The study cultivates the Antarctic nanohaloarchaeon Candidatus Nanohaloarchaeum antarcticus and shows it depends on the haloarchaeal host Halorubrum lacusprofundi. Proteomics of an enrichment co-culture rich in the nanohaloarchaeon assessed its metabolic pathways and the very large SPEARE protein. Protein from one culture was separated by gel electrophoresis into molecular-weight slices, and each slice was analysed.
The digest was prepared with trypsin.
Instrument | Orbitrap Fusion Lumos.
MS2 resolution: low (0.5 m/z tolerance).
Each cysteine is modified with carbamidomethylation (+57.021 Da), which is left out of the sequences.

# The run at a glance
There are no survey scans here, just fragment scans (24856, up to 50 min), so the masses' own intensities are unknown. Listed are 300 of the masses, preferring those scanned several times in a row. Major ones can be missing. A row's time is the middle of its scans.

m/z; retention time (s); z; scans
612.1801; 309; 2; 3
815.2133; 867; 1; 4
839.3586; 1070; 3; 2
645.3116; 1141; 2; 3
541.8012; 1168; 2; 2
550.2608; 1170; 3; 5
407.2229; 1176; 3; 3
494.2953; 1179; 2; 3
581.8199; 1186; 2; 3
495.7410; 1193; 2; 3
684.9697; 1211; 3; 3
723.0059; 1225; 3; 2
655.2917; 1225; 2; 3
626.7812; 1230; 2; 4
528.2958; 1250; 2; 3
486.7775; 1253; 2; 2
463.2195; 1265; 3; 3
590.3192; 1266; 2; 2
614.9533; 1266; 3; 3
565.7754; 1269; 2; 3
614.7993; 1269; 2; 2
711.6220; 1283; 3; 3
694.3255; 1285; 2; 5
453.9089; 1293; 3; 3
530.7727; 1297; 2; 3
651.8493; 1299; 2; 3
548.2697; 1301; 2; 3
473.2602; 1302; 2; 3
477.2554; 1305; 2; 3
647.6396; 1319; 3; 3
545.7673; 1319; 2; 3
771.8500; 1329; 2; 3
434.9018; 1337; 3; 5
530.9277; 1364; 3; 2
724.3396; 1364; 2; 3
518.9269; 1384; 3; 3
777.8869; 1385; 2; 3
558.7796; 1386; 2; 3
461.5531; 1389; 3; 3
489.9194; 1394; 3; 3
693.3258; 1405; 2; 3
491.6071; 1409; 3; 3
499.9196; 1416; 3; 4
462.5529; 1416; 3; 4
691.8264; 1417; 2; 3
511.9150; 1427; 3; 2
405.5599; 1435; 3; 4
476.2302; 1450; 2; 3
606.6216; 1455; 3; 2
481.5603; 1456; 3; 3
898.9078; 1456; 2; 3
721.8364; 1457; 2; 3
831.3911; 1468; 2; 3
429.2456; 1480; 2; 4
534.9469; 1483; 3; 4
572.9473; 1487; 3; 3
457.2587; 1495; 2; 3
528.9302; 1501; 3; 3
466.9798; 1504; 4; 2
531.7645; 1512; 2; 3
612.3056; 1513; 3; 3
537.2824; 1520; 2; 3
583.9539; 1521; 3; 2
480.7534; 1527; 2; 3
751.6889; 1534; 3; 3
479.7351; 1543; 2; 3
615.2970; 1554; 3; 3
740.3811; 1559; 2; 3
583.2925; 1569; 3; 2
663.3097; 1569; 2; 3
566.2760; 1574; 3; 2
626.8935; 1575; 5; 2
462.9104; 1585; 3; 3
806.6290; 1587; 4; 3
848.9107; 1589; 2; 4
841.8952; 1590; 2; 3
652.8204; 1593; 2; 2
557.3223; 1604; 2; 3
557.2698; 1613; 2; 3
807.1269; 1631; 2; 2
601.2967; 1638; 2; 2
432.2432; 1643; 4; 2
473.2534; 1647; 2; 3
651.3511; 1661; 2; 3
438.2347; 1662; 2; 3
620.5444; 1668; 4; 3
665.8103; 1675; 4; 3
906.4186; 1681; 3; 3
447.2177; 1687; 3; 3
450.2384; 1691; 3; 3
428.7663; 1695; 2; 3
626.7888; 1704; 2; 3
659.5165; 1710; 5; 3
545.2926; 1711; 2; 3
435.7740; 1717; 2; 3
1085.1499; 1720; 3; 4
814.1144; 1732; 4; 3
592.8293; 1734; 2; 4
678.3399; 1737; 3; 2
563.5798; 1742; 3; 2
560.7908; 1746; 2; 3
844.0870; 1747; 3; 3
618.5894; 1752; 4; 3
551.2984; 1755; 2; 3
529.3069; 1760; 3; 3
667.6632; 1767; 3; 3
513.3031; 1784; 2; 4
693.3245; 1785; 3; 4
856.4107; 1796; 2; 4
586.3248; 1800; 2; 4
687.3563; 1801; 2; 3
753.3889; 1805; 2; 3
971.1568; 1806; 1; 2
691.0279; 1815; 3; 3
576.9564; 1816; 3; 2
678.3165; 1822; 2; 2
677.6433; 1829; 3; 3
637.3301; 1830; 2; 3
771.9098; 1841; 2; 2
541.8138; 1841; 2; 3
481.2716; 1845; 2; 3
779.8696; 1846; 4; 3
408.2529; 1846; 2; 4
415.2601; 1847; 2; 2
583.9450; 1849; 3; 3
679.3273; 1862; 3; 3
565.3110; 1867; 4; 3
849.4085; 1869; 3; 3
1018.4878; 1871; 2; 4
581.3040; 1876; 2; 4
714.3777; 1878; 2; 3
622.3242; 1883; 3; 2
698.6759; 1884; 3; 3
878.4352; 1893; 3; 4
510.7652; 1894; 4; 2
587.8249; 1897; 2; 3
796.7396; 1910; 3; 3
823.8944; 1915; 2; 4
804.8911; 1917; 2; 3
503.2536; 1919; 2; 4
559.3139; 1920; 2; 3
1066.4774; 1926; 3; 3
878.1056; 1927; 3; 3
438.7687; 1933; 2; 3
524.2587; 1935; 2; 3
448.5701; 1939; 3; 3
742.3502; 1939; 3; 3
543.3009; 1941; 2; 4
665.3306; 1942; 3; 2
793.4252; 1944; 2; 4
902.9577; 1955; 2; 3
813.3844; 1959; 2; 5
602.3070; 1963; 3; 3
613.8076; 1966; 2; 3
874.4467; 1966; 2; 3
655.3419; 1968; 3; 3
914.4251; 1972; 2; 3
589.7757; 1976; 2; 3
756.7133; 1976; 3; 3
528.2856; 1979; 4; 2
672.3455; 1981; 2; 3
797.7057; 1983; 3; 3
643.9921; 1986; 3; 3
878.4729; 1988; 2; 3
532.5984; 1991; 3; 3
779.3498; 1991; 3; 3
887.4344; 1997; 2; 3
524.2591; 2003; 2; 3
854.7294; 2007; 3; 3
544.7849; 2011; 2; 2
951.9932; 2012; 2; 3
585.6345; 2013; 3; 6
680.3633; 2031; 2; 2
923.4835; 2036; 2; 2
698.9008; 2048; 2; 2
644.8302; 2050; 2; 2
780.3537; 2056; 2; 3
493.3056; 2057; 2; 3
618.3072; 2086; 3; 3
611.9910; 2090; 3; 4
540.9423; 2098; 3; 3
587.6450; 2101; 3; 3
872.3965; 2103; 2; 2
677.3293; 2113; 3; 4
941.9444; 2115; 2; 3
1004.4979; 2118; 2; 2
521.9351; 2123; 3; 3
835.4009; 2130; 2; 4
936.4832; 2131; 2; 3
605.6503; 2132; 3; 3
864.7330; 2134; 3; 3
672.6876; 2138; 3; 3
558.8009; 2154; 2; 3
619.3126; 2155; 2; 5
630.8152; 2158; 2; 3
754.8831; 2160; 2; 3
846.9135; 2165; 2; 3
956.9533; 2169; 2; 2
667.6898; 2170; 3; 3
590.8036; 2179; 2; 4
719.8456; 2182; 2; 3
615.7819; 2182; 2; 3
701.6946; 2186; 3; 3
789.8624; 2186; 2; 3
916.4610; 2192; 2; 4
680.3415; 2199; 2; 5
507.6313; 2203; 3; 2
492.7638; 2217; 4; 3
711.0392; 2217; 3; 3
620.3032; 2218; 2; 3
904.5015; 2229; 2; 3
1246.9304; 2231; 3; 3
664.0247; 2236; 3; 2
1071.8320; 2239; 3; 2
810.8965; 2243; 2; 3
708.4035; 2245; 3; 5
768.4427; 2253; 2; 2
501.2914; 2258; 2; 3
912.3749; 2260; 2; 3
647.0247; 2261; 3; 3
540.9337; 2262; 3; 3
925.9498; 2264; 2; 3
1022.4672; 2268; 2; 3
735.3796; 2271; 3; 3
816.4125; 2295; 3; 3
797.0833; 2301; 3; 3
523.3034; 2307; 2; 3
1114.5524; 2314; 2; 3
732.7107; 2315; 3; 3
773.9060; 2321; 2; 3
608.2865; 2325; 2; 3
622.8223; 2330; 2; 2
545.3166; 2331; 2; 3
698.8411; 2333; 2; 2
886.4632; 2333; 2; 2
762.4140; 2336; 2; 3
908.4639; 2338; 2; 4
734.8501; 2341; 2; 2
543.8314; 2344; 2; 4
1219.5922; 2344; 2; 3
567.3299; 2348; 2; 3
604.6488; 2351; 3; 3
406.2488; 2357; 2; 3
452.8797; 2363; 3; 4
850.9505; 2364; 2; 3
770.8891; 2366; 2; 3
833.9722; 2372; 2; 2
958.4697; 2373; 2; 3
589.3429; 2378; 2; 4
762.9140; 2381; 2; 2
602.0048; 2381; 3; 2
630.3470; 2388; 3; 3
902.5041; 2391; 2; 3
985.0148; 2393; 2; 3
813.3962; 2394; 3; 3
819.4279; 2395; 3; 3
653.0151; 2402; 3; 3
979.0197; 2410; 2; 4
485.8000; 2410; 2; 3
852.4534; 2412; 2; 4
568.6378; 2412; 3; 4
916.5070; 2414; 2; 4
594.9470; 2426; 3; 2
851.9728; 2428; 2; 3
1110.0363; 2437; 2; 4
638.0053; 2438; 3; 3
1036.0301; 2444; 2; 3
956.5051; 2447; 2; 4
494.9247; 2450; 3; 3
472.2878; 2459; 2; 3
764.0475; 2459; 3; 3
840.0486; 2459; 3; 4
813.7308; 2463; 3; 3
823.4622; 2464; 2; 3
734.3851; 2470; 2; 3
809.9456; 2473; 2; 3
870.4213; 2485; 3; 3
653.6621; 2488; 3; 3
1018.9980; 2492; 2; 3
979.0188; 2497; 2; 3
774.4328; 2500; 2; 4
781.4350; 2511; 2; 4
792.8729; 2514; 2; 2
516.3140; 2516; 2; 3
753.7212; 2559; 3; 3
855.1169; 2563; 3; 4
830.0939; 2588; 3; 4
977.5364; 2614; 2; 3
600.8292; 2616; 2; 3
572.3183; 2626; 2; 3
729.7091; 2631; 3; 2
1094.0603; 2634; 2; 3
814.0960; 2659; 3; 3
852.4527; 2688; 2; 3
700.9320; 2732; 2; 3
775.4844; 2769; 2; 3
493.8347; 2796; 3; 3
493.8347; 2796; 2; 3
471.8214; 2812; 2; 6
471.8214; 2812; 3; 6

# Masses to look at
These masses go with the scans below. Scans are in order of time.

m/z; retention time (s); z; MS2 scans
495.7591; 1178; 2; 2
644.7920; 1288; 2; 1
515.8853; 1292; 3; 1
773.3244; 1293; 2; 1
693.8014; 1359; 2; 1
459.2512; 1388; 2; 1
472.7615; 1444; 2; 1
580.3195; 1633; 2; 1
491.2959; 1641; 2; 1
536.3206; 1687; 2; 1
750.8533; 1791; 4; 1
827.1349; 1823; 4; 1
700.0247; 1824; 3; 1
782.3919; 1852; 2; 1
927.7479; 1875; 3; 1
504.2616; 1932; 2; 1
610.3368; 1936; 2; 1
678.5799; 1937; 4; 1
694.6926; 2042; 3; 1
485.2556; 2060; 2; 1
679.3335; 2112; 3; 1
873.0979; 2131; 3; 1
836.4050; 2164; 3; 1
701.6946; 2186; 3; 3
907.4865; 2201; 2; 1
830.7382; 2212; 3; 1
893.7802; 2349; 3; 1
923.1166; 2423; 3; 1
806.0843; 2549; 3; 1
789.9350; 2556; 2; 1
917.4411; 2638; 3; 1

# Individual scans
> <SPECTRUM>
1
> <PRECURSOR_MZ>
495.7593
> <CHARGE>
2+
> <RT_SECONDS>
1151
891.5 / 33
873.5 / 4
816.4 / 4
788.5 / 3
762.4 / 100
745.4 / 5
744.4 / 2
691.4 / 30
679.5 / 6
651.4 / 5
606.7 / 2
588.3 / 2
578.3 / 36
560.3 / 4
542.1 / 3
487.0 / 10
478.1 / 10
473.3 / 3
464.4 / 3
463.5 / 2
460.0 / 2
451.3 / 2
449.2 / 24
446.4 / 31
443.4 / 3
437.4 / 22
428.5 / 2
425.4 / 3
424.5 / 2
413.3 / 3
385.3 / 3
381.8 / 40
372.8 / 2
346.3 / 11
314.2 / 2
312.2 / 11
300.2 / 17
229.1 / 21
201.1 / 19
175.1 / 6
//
Potential peptides:
* VEALEHHR (confidence 99%)
Annotation: 762.4 [y6] | 381.8 [y6^2+] | 578.3 [y4] | 891.5 [y7] | 446.4 [y7^2+] | 691.4 [y5] | 449.2 [y3] | 437.4 [y7-18^2+] | 229.1 [b2] | 201.1 [a2] | 300.2 [b3] | 346.3 [y5^2+] | 312.2 [y2] | 487.0 [precursor-18^2+] | 175.1 [y1] | 679.5 [b6] | 745.4 [y6-17] | 651.4 [a6] | 873.5 [y7-18] | 816.4 [b7] | 560.3 [y4-18] | 788.5 [a7] | 385.3 [a4] | 413.3 [b4] | 744.4 [y6-18]

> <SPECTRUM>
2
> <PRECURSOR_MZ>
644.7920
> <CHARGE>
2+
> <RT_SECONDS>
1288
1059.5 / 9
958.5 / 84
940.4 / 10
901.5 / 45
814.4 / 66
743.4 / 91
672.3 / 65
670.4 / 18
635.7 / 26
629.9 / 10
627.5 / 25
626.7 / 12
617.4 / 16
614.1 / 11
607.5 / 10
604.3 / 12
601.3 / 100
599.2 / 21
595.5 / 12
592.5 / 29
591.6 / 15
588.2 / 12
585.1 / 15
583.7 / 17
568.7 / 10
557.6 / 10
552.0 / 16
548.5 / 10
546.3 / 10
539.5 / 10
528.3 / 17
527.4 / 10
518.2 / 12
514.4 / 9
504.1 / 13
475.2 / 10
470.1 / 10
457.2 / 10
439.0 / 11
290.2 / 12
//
Potential peptides:
* GGDTGSAAAPVDDR (confidence 99%)
Annotation: 601.3 [y5] | 743.4 [y7] | 958.5 [y10] | 814.4 [y8] | 672.3 [y6] | 901.5 [y9] | 635.7 [precursor-18^2+] | 599.2 [b8-18] | 670.4 [b9-18] | 528.3 [b7-18] | 617.4 [b8] | 290.2 [y2] | 546.3 [b7] | 457.2 [b6-18] | 475.2 [b6] | 1059.5 [y11]

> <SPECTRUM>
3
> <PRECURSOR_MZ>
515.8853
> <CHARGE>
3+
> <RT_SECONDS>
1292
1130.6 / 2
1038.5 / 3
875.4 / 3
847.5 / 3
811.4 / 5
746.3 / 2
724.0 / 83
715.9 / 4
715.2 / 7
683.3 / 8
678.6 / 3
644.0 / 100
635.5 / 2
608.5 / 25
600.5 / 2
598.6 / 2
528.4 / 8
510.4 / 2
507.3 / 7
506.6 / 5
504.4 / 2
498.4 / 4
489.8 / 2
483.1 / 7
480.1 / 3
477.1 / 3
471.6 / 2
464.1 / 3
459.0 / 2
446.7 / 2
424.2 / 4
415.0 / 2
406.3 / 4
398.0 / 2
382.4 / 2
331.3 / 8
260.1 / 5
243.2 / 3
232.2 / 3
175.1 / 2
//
Potential peptides:
* VCACYETESDRR (confidence 99%)
Annotation: 644.0 [y10^2+] | 724.0 [y11^2+] | 608.5 [y9^2+ or b10^2+] | 331.3 [y2 or b3] | 528.4 [y8^2+] | 483.1 [y11^3+] | 507.3 [b8^2+] | 260.1 [b2] | 498.4 [b8-18^2+] | 232.2 [a2] | 875.4 [y7-17] | 1038.5 [y8-17] | 382.4 [y6^2+] | 446.7 [y7^2+] | 746.3 [y6-17] | 175.1 [y1]

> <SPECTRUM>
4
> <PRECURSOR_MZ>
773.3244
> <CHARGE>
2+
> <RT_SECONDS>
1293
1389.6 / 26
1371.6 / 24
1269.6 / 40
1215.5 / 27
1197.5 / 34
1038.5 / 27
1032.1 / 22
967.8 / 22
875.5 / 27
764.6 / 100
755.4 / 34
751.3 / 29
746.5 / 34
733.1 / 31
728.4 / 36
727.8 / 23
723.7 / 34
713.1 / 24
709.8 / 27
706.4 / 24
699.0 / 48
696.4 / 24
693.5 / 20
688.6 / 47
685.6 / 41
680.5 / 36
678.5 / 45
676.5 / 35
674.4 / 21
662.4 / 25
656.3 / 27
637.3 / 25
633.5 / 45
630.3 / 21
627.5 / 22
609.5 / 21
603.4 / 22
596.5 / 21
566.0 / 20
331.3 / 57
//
Potential peptides:
* VCACYETESDRR (confidence 90%)
Annotation: 764.6 [precursor-18^2+] | 331.3 [y2] | 1269.6 [y10-17] | 1197.5 [b10-18 or y9-18] | 723.7 [y11^2+] | 1038.5 [y8-17] | 875.5 [y7-17] | 1215.5 [y9] | 662.4 [y5] | 1371.6 [b11]

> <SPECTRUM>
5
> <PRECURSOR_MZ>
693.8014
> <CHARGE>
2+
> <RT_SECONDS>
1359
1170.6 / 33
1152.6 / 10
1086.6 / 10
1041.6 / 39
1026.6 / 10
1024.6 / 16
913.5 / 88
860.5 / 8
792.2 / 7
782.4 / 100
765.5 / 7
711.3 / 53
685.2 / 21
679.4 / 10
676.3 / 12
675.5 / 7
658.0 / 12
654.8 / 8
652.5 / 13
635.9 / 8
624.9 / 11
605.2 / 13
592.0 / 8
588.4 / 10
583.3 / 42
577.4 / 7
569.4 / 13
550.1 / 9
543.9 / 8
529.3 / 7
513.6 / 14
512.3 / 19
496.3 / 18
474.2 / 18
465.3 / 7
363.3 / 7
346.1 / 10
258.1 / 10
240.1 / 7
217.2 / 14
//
Potential peptides:
* SEEQMAQSGTYR (confidence 99%)
Annotation: 782.4 [y7] | 913.5 [y8] | 711.3 [y6] | 583.3 [y5] | 1041.6 [y9] | 1170.6 [y10] | 685.2 [precursor-18^2+] | 512.3 [y9-18^2+] | 496.3 [y4] | 474.2 [b4] | 217.2 [b2] | 605.2 [b5] | 676.3 [b6] | 1152.6 [y10-18] | 346.1 [b3] | 765.5 [y7-17]

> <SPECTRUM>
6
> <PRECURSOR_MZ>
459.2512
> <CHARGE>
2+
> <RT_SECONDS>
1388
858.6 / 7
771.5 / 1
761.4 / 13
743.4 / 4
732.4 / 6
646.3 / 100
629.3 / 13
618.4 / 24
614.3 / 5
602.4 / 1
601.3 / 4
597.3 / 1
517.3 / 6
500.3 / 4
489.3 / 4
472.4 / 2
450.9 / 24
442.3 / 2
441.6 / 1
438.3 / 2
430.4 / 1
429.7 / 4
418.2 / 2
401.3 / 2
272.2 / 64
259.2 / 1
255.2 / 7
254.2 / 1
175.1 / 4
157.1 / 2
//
Potential peptides:
* RFNVEPR (confidence 99%)
Annotation: 646.3 [b5] | 272.2 [y2] | 618.4 [a5] | 761.4 [y6] | 629.3 [b5-17] | 255.2 [y2-17] | 517.3 [b4] | 614.3 [y5] | 175.1 [y1] | 489.3 [a4] | 418.2 [b3] | 254.2 [y2-18]

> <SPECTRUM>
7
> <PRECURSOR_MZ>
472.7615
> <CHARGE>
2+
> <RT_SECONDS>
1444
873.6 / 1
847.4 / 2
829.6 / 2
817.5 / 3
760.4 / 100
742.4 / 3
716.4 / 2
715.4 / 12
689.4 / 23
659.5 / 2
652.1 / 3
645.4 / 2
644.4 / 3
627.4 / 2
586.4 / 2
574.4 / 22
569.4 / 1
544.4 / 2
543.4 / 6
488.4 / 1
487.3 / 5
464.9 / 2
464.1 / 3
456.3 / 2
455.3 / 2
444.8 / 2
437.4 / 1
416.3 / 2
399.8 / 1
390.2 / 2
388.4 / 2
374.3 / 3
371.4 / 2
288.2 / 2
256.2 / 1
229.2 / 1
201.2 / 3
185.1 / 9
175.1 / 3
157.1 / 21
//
Potential peptides:
* AIADSAQIR (confidence 99%)
Annotation: 760.4 [y7] | 689.4 [y6] | 574.4 [y5] | 157.1 [a2 or y1-18] | 185.1 [b2] | 487.3 [y4] | 175.1 [y1] | 416.3 [y3] | 288.2 [y2] | 488.4 [y4 M+1]

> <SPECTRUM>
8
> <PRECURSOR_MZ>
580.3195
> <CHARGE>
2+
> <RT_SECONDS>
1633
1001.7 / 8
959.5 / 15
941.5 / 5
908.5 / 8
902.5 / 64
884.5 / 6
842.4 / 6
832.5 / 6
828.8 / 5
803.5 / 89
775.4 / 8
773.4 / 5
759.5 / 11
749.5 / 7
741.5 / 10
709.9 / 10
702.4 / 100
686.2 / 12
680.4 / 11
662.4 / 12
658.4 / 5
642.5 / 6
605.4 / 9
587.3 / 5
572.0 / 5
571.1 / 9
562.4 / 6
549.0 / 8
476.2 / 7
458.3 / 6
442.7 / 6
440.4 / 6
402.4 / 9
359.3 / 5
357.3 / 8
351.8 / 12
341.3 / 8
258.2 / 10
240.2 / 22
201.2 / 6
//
Potential peptides:
* GTVVTPEITSR (confidence 98%)
Annotation: 702.4 [y6] | 803.5 [y7] | 902.5 [y8] | 240.2 [b3-18] | 351.8 [y6^2+] | 258.2 [b3] | 402.4 [y7^2+] | 571.1 [precursor-18^2+] | 605.4 [y5] | 357.3 [b4] | 1001.7 [y9] | 476.2 [y4] | 884.5 [y8-18] | 440.4 [b5-18] | 587.3 [y5-18]

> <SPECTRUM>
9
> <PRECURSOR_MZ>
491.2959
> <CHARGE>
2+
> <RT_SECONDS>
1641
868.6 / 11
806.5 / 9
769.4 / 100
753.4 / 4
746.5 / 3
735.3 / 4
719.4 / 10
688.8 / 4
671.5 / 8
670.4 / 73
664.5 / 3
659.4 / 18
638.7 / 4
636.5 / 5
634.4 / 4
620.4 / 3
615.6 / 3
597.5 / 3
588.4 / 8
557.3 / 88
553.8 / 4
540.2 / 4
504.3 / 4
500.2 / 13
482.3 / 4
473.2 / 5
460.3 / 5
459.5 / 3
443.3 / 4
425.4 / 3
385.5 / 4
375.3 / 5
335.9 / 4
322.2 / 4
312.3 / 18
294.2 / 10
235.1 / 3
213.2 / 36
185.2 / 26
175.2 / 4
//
Potential peptides:
* IVVIGGGPNR (confidence 99%)
Annotation: 769.4 [y8] | 557.3 [y6] | 670.4 [y7] | 213.2 [b2] | 185.2 [a2] | 312.3 [b3] | 500.2 [y5] | 868.6 [y9] | 294.2 [b3-18] | 671.5 [y7 M+1] | 175.2 [y1] | 443.3 [y4] | 335.9 [y7^2+] | 540.2 [y6-17] | 385.5 [y8^2+] | 425.4 [b4]

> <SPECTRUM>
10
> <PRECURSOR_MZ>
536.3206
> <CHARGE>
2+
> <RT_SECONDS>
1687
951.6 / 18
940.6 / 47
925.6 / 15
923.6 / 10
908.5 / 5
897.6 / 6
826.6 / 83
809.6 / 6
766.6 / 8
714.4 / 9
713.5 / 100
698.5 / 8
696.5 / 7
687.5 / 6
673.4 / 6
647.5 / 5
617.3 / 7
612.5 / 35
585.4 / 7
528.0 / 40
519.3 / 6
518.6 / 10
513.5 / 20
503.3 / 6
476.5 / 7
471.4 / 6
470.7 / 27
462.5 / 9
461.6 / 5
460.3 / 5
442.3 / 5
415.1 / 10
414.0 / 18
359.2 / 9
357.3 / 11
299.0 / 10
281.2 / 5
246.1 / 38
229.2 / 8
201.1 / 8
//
Potential peptides:
* MNLTVRPLK (confidence 99%)
Annotation: 713.5 [y6] | 826.6 [y7] | 940.6 [y8] | 246.1 [b2] | 612.5 [y5] | 470.7 [y8^2+] | 513.5 [y4] | 414.0 [y7^2+] | 925.6 [b8] | 357.3 [y3] | 923.6 [y8-17] | 359.2 [b3] | 714.4 [y6 M+1] | 698.5 [b6-17] | 229.2 [b2-17] | 696.5 [y6-17] | 897.6 [a8] | 809.6 [y7-17] | 687.5 [a6] | 442.3 [b4-18] | 908.5 [b8-17] | 460.3 [b4]

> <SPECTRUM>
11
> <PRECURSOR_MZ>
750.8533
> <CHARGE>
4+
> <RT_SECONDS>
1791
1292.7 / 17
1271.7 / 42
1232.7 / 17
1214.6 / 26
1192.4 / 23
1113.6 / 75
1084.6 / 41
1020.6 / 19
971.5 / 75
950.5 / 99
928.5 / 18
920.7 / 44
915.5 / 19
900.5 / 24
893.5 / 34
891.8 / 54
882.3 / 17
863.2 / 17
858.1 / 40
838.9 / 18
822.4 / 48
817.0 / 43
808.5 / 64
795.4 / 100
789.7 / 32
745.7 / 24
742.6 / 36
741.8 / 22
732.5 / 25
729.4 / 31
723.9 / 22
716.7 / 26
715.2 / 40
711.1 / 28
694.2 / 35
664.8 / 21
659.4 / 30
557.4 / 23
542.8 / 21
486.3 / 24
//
Potential peptides:
* SGPSTGMPTKQEQGDLNGMLYGGHGEVPR (confidence 99%)
Annotation: 795.4 [y22^3+] | 971.5 [y9] | 808.5 [y8] | 920.7 [y26^3+] | 1084.6 [y10] | 858.1 [y24^3+] | 715.2 [b8] | 694.2 [y6 or b14^2+] | 893.5 [b18^2+] | 729.4 [y20^3+] | 486.3 [y9^2+] | 900.5 [y17^2+] | 557.4 [y5] | 1192.4 [y22^2+] | 542.8 [y10^2+] | 838.9 [y23^3+]

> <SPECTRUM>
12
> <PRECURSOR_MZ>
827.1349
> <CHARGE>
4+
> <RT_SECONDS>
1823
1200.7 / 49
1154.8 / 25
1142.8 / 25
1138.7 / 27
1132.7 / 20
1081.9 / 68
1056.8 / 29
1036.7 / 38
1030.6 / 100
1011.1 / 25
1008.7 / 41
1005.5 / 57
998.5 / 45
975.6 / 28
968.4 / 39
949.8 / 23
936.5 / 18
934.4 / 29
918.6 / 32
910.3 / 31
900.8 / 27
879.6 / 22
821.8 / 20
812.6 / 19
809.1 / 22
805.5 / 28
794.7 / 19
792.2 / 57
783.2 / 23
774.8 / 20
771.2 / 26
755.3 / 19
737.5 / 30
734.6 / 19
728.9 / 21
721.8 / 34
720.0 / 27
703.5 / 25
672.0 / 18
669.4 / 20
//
Potential peptides: unassigned

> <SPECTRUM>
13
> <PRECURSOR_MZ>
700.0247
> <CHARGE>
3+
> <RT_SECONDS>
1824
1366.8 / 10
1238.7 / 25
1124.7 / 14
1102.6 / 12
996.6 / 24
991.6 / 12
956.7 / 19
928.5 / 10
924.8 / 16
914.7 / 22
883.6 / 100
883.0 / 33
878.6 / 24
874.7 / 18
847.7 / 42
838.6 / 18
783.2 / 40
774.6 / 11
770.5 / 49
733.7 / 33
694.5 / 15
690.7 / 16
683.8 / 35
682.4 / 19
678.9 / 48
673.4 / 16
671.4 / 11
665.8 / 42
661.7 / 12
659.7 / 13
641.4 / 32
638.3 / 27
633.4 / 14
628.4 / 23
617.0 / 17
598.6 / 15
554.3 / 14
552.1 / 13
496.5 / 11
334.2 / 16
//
Potential peptides:
* DAM(ox)AEVVKNQLLESHLER (confidence 99%)
Annotation: 883.6 [y7] | 770.5 [y6] | 847.7 [y14^2+] | 783.2 [y13^2+] | 683.8 [y11^2+] | 733.7 [y12^2+] | 883.0 [y15^2+] | 641.4 [y5] | 638.3 [y16^3+] | 1238.7 [y10] | 996.6 [y8] | 956.7 [y16^2+] | 838.6 [y14-18^2+] | 334.2 [b3] | 1124.7 [y9] | 633.4 [b6] | 552.1 [b10^2+] | 1102.6 [b10] | 1366.8 [y11]

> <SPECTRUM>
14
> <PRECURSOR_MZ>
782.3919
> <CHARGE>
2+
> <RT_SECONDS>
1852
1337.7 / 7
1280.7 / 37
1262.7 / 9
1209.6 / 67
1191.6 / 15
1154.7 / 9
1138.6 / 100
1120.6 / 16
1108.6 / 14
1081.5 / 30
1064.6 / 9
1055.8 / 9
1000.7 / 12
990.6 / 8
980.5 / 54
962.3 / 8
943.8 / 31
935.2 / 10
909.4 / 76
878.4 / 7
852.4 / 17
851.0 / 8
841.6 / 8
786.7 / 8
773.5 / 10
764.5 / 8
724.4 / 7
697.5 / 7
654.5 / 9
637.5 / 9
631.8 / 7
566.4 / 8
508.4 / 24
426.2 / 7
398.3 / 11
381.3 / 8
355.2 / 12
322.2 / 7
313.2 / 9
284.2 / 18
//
Potential peptides:
* GLLAAGTAGAGTDGEFR (confidence 99%)
Annotation: 1138.6 [y12] | 909.4 [y9] | 1209.6 [y13] | 980.5 [y10] | 1280.7 [y14] | 1081.5 [y11] | 508.4 [y4] | 284.2 [b3] | 852.4 [y8] | 1120.6 [y12-18] | 1191.6 [y13-18] | 355.2 [b4] | 398.3 [a5] | 773.5 [precursor-18^2+] | 1262.7 [y14-18] | 637.5 [b8-18] | 566.4 [b7-18] | 322.2 [y2] | 724.4 [y6] | 426.2 [b5] | 697.5 [y15^2+] | 631.8 [y14-18^2+]

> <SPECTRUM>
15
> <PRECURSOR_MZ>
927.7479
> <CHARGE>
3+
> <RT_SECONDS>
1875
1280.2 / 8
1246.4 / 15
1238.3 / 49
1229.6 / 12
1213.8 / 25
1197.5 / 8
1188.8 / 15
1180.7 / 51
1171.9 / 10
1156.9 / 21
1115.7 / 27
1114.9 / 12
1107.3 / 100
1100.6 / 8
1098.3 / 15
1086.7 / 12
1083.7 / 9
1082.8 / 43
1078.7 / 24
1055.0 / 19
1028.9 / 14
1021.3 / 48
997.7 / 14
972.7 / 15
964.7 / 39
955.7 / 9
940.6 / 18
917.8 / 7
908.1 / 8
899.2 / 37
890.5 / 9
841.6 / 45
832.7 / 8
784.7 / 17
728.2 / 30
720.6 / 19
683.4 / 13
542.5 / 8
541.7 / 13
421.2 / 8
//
Potential peptides: unknown

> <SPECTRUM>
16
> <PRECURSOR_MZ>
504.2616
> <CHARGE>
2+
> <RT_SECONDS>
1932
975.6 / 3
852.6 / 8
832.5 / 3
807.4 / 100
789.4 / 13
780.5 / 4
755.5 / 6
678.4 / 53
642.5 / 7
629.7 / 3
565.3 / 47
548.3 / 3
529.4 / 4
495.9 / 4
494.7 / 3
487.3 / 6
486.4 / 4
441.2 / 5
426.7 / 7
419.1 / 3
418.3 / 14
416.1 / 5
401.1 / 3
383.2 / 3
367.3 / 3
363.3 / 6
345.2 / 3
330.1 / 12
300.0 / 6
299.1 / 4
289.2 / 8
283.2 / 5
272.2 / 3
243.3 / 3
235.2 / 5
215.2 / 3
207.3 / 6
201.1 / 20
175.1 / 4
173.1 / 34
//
Potential peptides:
* SLELFENR (confidence 98%)
Annotation: 807.4 [y6] | 678.4 [y5] | 565.3 [y4] | 173.1 [a2] | 201.1 [b2] | 418.3 [y3] | 789.4 [y6-18] | 330.1 [b3] | 289.2 [y2] | 283.2 [y4^2+] | 175.1 [y1] | 548.3 [y4-17] | 419.1 [y3 M+1] | 272.2 [y2-17]

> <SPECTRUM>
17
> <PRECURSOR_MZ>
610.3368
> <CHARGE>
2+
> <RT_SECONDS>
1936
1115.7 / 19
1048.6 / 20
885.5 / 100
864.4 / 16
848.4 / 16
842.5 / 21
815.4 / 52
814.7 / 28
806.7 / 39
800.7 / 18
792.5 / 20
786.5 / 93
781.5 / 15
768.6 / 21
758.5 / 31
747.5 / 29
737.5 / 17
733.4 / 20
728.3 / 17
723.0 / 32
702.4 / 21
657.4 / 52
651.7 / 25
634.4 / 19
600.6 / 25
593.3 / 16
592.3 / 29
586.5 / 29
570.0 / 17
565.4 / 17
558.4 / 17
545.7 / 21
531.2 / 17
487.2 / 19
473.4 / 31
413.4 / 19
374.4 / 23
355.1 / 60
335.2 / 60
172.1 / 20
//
Potential peptides:
* NGYVEAIVLNK (confidence 99%)
Annotation: 885.5 [y8] | 786.5 [y7] | 335.2 [b3] | 657.4 [y6] | 473.4 [y4] | 747.5 [b7] | 586.5 [y5] | 374.4 [y3] | 768.6 [y7-18] | 1048.6 [y9] | 172.1 [b2] | 634.4 [b6]

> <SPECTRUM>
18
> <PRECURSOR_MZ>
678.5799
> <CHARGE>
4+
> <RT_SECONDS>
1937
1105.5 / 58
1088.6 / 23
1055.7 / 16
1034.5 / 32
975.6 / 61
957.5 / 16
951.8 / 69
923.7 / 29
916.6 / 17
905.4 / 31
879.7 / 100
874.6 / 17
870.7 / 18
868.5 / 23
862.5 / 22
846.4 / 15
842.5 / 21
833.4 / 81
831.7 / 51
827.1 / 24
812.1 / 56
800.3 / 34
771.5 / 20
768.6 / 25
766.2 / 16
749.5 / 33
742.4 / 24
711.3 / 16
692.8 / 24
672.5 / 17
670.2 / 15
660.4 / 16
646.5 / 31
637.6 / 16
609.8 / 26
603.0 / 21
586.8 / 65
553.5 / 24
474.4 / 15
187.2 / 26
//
Potential peptides:
* TLVYRGDGLLSDESVAEYSHDVER picked at isotope +1 (confidence 99%)
Annotation: 975.6 [b9] | 1105.5 [y9] | 812.1 [y14^2+] | 1034.5 [y8] | 905.4 [y7] | 187.2 [a2] | 768.6 [y13^2+] | 742.4 [y6] | 553.5 [y9^2+] | 868.5 [y15^2+] | 1088.6 [b10] | 862.5 [b8] | 603.0 [y10^2+] | 870.7 [y23^3+] | 672.5 [b6-18] | 957.5 [b9-18] | 711.3 [y12^2+] | 846.4 [b23^3+] | 474.4 [y12^3+]

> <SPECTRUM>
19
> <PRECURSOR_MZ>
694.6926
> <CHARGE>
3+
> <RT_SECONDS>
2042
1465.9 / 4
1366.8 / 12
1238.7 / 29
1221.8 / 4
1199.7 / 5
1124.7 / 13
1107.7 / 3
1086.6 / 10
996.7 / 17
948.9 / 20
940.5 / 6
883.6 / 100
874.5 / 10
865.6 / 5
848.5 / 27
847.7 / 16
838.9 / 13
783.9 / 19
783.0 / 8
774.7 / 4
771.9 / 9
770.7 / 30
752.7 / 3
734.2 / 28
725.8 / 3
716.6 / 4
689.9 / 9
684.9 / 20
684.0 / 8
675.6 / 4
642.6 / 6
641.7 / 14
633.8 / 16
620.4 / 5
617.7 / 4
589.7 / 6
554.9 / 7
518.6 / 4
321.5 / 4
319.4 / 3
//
Relative to scan 13, the neutral mass is about 16.00 Da lighter. The peaks in common include that scan's y7, y8, y9, y10, y11, y11^2+, y13^2+ and y14^2+. Shifted by that mass, divided by the ion's charge: scan 13's b10 to 1086.6, y16^2+ to 948.9.
Potential peptides:
* DAMAEVVKNQLLESHLER (confidence 99%)
Annotation: 883.6 [y7] | 770.7 [y6] | 1238.7 [y10] | 948.9 [y16^2+] | 996.7 [y8] | 847.7 [y14^2+] | 838.9 [y14-18^2+ or y14-17^2+] | 1124.7 [y9] | 1366.8 [y11] | 1086.6 [b10] | 783.0 [y13^2+] | 684.0 [y11^2+] | 865.6 [y7-18] | 1199.7 [b11] | 321.5 [y5^2+] | 1221.8 [y10-17] | 716.6 [b7] | 1465.9 [y12] | 1107.7 [y9-17]

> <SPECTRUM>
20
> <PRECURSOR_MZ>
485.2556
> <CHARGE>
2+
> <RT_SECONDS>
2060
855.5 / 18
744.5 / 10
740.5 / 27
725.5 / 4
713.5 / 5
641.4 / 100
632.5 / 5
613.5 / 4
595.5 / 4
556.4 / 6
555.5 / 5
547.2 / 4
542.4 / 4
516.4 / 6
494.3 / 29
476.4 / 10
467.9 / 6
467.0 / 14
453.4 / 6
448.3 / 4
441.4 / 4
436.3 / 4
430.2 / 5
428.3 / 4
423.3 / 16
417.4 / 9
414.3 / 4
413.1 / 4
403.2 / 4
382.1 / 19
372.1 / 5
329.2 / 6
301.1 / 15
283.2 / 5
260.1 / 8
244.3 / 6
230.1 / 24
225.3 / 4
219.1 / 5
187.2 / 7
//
Potential peptides:
* GGDVFAYLK (confidence 99%)
Annotation: 641.4 [y5] | 494.3 [y4] | 740.5 [y6] | 230.1 [b3] | 855.5 [y7] | 423.3 [y3] | 301.1 [a4] | 476.4 [precursor-18^2+] | 260.1 [y2] | 329.2 [b4] | 428.3 [y7^2+] | 547.2 [b6]

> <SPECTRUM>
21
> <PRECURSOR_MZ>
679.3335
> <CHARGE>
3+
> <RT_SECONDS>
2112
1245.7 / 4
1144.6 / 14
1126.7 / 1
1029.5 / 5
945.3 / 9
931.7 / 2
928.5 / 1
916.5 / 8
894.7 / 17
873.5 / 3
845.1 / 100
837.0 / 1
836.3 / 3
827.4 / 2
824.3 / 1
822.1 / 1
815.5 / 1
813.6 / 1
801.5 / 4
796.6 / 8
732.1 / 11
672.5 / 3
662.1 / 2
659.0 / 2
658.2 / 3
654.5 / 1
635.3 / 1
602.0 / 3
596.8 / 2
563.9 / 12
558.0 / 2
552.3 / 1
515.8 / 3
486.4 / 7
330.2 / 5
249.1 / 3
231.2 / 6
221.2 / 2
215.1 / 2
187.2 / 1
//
Potential peptides:
* FTVPEFLGDRYYSNTAR (confidence 99%)
Annotation: 845.1 [y14^2+] | 894.7 [y15^2+] | 1144.6 [b10-18] | 563.9 [y14^3+] | 732.1 [y12^2+] | 945.3 [y16^2+] | 796.6 [y13^2+] | 658.2 [y11^2+] | 602.0 [y10^2+] | 515.8 [y8^2+] | 249.1 [b2] | 873.5 [b8-18] | 221.2 [a2]

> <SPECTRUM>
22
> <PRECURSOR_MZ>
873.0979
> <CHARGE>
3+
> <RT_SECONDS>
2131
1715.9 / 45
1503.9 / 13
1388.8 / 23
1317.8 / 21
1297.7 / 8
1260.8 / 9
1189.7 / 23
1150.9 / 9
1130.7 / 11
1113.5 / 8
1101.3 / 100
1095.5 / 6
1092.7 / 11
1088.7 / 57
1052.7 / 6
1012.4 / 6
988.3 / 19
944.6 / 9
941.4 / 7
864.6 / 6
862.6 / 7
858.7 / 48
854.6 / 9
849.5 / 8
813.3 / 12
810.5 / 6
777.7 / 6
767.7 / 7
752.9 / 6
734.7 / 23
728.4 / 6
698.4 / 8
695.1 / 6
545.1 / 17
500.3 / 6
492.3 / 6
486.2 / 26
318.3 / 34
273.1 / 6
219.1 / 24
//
Potential peptides:
* AFVVPESGDPDDAGATPEELKAFVR (confidence 99%)
Annotation: 1101.3 [y21^2+] | 1088.7 [y9] | 858.7 [y16^2+] | 1715.9 [y16] | 318.3 [b3] | 219.1 [b2] | 734.7 [y21^3+] | 1189.7 [y10] | 1388.8 [y13] | 1317.8 [y12] | 988.3 [y19^2+] | 545.1 [y9^2+] | 1503.9 [y14] | 1150.9 [y22^2+] | 1260.8 [y11] | 944.6 [y18^2+] | 767.7 [y22^3+] | 862.6 [y7] | 1052.7 [y20^2+] | 500.3 [b10^2+] | 492.3 [y4] | 695.1 [y13^2+]

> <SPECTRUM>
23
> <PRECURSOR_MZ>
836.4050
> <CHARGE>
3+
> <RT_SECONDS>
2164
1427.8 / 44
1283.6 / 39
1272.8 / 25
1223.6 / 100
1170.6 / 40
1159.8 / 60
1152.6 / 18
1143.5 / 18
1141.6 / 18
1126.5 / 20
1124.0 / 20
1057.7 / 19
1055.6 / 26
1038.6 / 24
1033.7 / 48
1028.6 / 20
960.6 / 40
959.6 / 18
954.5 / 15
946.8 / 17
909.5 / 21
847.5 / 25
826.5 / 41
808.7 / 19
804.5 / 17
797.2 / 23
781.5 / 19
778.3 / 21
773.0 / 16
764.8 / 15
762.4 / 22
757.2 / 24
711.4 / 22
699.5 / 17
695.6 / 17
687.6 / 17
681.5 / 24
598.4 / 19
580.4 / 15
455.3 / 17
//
Potential peptides:
* MEDNITTDHIIPATQDILM(ox)YR picked at isotope +1 (confidence 99%)
Annotation: 1223.6 [y10] | 826.5 [y6] | 1170.6 [b10] | 1283.6 [b11] | 1055.6 [y8] | 1038.6 [y8-17] | 711.4 [y5] | 1126.5 [y9] | 1124.0 [y19^2+] | 598.4 [y4] | 1152.6 [b10-18] | 580.4 [y4-18] | 954.5 [y7]

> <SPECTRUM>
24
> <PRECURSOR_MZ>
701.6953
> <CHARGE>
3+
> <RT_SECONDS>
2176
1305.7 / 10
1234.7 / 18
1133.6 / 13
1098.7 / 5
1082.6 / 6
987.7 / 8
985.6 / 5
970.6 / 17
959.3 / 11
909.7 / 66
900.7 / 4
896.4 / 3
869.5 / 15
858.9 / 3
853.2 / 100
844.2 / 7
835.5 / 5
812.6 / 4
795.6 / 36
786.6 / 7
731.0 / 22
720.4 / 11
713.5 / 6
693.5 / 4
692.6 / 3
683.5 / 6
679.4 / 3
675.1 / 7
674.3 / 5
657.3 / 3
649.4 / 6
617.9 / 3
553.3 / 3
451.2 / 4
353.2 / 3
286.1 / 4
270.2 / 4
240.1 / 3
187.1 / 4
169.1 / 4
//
Potential peptides:
* EGVIDELNERLDAPYTLR (confidence 99%)
Annotation: 853.2 [y14^2+] | 909.7 [y15^2+] | 795.6 [y13^2+] | 731.0 [y12^2+] | 959.3 [y16^2+] | 720.4 [y6] | 987.7 [y17^2+] | 786.6 [y13-18^2+] | 683.5 [b12-18^2+] | 649.4 [y5] | 674.3 [y11^2+] | 835.5 [y7] | 187.1 [b2] | 286.1 [b3] | 169.1 [b2-18] | 270.2 [y2-18] | 692.6 [b12^2+]

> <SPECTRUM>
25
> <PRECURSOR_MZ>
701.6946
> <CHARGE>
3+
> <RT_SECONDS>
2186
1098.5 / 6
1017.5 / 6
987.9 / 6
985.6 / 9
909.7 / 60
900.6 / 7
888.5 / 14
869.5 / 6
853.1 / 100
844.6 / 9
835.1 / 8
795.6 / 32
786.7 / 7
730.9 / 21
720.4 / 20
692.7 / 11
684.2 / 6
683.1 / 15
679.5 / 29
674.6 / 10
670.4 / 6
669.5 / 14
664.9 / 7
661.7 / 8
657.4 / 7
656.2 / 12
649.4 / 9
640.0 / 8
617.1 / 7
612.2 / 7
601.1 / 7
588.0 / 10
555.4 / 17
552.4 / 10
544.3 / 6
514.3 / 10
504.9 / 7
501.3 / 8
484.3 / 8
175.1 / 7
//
Same precursor as scan 24 and at about the same time. Shared peaks include that scan's y5, y6, y11^2+, y12^2+, y13^2+, y14^2+, y15^2+ and y17^2+.
Potential peptides:
* EGVIDELNERLDAPYTLR (confidence 99%)
Annotation: 853.1 [y14^2+] | 909.7 [y15^2+] | 795.6 [y13^2+] | 730.9 [y12^2+] | 720.4 [y6] | 692.7 [b12^2+] | 552.4 [y4] | 674.6 [y11^2+] | 514.3 [b5] | 649.4 [y5] | 640.0 [y16^3+] | 786.7 [y13-18^2+] | 175.1 [y1] | 987.9 [y17^2+]

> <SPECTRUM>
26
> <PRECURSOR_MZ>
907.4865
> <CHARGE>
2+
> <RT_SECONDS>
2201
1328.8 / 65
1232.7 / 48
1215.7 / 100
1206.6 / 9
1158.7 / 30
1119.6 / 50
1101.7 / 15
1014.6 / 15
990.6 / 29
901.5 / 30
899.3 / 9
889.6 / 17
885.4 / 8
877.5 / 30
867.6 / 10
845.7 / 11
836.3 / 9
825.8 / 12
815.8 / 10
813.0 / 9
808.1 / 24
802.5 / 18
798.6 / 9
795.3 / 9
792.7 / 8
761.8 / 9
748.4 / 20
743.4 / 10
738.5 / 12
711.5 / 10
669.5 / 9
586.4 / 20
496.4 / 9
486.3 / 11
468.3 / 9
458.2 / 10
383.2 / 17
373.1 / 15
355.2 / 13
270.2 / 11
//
Potential peptides:
* AGDEIIGGSIVTDGAALVR (confidence 99%)
Annotation: 1215.7 [y13] | 1328.8 [y14] | 1158.7 [y12] | 901.5 [y9] | 586.4 [y6] | 802.5 [y8] | 373.1 [b4] | 1014.6 [y10] | 1101.7 [y11] | 355.2 [b4-18] | 486.3 [b5] | 458.2 [y4 or a5] | 468.3 [b5-18]

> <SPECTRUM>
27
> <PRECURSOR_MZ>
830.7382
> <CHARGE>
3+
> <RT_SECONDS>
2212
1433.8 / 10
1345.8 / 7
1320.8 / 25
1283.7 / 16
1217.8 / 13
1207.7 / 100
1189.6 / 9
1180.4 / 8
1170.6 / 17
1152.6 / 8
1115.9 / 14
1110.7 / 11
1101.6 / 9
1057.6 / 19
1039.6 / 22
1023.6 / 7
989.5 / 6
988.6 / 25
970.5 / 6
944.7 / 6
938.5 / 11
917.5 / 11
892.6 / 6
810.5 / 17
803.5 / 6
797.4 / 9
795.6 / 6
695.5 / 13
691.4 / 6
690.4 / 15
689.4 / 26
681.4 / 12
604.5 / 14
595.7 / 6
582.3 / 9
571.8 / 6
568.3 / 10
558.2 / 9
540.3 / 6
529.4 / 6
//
Potential peptides:
* MEDNITTDHIIPATQDILMYR (confidence 99%)
Annotation: 1207.7 [y10] | 1320.8 [y11] | 1039.6 [y8] | 1057.6 [b9] | 810.5 [y6] | 1170.6 [b10] | 1283.7 [b11] | 1115.9 [y19^2+] | 604.5 [y10^2+] | 695.5 [y5] | 938.5 [y7] | 1110.7 [y9] | 1433.8 [y12] | 1189.6 [y10-18] | 582.3 [y4] | 1152.6 [b10-18] | 1180.4 [y20^2+] | 529.4 [b9^2+] | 944.7 [y16^2+]

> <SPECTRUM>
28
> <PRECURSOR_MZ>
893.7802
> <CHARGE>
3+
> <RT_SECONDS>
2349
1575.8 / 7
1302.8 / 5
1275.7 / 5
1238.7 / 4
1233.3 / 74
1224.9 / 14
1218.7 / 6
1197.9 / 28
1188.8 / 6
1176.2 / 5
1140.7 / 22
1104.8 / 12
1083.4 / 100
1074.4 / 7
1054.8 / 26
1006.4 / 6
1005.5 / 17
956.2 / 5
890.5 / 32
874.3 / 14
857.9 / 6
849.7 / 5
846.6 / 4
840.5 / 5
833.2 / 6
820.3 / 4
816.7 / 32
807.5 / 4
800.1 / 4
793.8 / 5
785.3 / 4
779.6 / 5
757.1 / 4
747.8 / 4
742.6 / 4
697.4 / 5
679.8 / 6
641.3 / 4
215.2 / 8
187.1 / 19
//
Potential peptides:
* TIANDGPTYDEREIVDGGFLELVR (confidence 99%)
Annotation: 1083.4 [y19^2+] | 1233.3 [y22^2+] | 890.5 [y8] | 816.7 [y14^2+] | 1197.9 [y21^2+] | 1054.8 [y18^2+] | 1140.7 [y20^2+] | 187.1 [a2] | 1005.5 [y9] | 1224.9 [y22-17^2+] | 874.3 [y15^2+] | 1104.8 [y10] | 215.2 [b2] | 1575.8 [b14] | 1006.4 [y9 M+1] | 1188.8 [y21-18^2+] | 779.6 [b14-18^2+] | 641.3 [a7] | 807.5 [y14-18^2+]

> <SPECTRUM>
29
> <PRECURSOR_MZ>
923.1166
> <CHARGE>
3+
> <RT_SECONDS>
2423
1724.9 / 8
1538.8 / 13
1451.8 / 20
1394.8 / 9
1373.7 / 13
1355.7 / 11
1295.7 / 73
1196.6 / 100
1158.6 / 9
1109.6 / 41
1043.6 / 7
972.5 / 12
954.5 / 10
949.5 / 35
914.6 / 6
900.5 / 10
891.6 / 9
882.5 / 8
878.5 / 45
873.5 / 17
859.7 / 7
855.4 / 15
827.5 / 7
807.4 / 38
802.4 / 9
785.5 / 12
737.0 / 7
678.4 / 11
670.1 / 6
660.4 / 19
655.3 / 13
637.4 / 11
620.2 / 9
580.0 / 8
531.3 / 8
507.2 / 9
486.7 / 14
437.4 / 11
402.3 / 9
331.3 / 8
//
Potential peptides:
* QTGGPTIFAVADASGVVSCAAFEEAGVR (confidence 98%)
Annotation: 1196.6 [y11] | 1295.7 [y12] | 878.5 [y8] | 1109.6 [y10] | 807.4 [y7] | 949.5 [y9] | 1451.8 [y14] | 660.4 [y6] | 873.5 [b9] | 855.4 [b9-18] | 1538.8 [y15] | 655.3 [b7] | 1373.7 [b15] | 972.5 [b10] | 785.5 [b8-17] | 437.4 [b9^2+] | 637.4 [b7-18] | 678.4 [b15-18^2+] | 1355.7 [b15-18] | 954.5 [b10-18] | 802.4 [b8] | 1158.6 [b12] | 402.3 [y4] | 1394.8 [y13] | 1724.9 [y17] | 331.3 [y3] | 580.0 [b12^2+] | 531.3 [y5] | 737.0 [b16^2+] | 1043.6 [b11]

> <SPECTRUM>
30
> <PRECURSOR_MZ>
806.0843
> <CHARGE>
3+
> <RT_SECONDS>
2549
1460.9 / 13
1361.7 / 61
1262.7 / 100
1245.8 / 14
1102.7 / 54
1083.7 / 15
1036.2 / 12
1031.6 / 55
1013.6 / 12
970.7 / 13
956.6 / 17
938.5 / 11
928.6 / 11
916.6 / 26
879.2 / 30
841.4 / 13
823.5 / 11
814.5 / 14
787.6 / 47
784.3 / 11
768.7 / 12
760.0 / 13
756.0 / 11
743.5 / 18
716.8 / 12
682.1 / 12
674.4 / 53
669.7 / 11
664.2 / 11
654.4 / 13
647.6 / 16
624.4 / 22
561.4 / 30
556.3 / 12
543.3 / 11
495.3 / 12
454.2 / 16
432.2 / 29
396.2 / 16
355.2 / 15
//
Potential peptides:
* ATVTVSTPGAAVVCADELLESAVR (confidence 99%)
Annotation: 1262.7 [y11] | 1361.7 [y12] | 1031.6 [y9] | 1102.7 [y10] | 674.4 [y6] | 787.6 [y7] | 561.4 [y5] | 879.2 [y17^2+] | 432.2 [y4] | 916.6 [y8] | 956.6 [b11] | 355.2 [b4-18] | 814.5 [b9] | 1460.9 [y13] | 1013.6 [y9-18 or y20-18^2+] | 928.6 [b19^2+ or a11] | 938.5 [b11-18]

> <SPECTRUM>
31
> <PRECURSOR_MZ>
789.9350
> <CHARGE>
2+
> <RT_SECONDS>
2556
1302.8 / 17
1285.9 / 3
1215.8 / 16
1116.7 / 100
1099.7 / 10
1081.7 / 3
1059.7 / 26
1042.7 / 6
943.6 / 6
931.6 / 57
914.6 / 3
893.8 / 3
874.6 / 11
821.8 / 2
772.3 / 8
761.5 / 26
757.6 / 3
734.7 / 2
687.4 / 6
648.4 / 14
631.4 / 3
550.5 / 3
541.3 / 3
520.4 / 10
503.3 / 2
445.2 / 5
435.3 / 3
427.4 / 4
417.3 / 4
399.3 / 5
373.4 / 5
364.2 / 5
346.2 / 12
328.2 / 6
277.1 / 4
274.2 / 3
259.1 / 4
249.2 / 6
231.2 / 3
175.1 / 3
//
Potential peptides:
* EFSVGQGLLQFVVR (confidence 99%)
Annotation: 1116.7 [y10] | 931.6 [y8] | 1059.7 [y9] | 761.5 [y6] | 1302.8 [y12] | 1215.8 [y11] | 648.4 [y5 or b6] | 346.2 [b3-18] | 874.6 [y7] | 1099.7 [y10-17] | 520.4 [y4 or b5] | 687.4 [b7-18] | 249.2 [a2] | 445.2 [b4-18] | 373.4 [y3] | 364.2 [b3] | 277.1 [b2] | 259.1 [b2-18] | 274.2 [y2] | 175.1 [y1] | 1285.9 [y12-17] | 435.3 [a4] | 503.3 [y4-17]

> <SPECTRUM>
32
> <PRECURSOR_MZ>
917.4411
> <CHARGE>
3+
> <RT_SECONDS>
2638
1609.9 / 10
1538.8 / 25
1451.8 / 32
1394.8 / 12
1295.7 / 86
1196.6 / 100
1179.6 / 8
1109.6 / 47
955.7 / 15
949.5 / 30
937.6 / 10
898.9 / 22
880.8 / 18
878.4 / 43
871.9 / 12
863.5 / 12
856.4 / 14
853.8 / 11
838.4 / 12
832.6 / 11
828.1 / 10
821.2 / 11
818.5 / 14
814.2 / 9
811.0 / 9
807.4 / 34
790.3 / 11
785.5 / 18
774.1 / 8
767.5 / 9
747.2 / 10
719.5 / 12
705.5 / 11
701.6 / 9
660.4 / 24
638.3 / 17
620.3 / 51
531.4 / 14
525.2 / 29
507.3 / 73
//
Relative to scan 29, the neutral mass is about 17.03 Da lighter. Shared peaks include that scan's y8, y9, y10, y11, y12, y13, y14 and y15. Moved by the same mass: scan 29's b7 to 638.3, b8 to 785.5, b9 to 856.4, b10 to 955.7.
Potential peptides:
* (pyro)-QTGGPTIFAVADASGVVSCAAFEEAGVR (confidence 99%)
Annotation: 1196.6 [y11] | 1295.7 [y12] | 507.3 [b6-18] | 620.3 [b7-18] | 1109.6 [y10] | 878.4 [y8] | 807.4 [y7] | 1451.8 [y14] | 949.5 [y9] | 525.2 [b6] | 1538.8 [y15] | 660.4 [y6] | 898.9 [y18^2+] | 785.5 [b8] | 638.3 [b7] | 955.7 [b10] | 856.4 [b9] | 531.4 [y5] | 838.4 [b9-18] | 1394.8 [y13] | 719.5 [b16-18^2+] | 1609.9 [y16] | 1179.6 [y11-17]

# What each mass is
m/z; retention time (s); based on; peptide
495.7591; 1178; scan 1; VEALEHHR
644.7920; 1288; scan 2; GGDTGSAAAPVDDR
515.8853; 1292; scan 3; VCACYETESDRR
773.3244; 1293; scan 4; VCACYETESDRR
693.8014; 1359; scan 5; SEEQMAQSGTYR
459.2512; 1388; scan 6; RFNVEPR
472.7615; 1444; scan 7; AIADSAQIR
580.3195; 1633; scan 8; GTVVTPEITSR
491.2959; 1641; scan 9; IVVIGGGPNR
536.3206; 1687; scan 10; MNLTVRPLK
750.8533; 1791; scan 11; SGPSTGMPTKQEQGDLNGMLYGGHGEVPR
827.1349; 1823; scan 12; unknown
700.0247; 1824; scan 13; DAM(ox)AEVVKNQLLESHLER
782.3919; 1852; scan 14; GLLAAGTAGAGTDGEFR
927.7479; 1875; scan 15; unknown
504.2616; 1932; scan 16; SLELFENR
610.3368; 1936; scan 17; NGYVEAIVLNK
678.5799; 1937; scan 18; TLVYRGDGLLSDESVAEYSHDVER picked at isotope +1
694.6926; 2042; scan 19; DAMAEVVKNQLLESHLER
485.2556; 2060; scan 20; GGDVFAYLK
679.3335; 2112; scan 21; FTVPEFLGDRYYSNTAR
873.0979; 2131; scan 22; AFVVPESGDPDDAGATPEELKAFVR
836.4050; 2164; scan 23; MEDNITTDHIIPATQDILM(ox)YR picked at isotope +1
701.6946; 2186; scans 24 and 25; EGVIDELNERLDAPYTLR
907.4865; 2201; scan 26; AGDEIIGGSIVTDGAALVR
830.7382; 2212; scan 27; MEDNITTDHIIPATQDILMYR
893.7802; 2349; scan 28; TIANDGPTYDEREIVDGGFLELVR
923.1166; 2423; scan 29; QTGGPTIFAVADASGVVSCAAFEEAGVR
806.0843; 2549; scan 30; ATVTVSTPGAAVVCADELLESAVR
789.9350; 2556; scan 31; EFSVGQGLLQFVVR
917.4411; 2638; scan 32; (pyro)-QTGGPTIFAVADASGVVSCAAFEEAGVR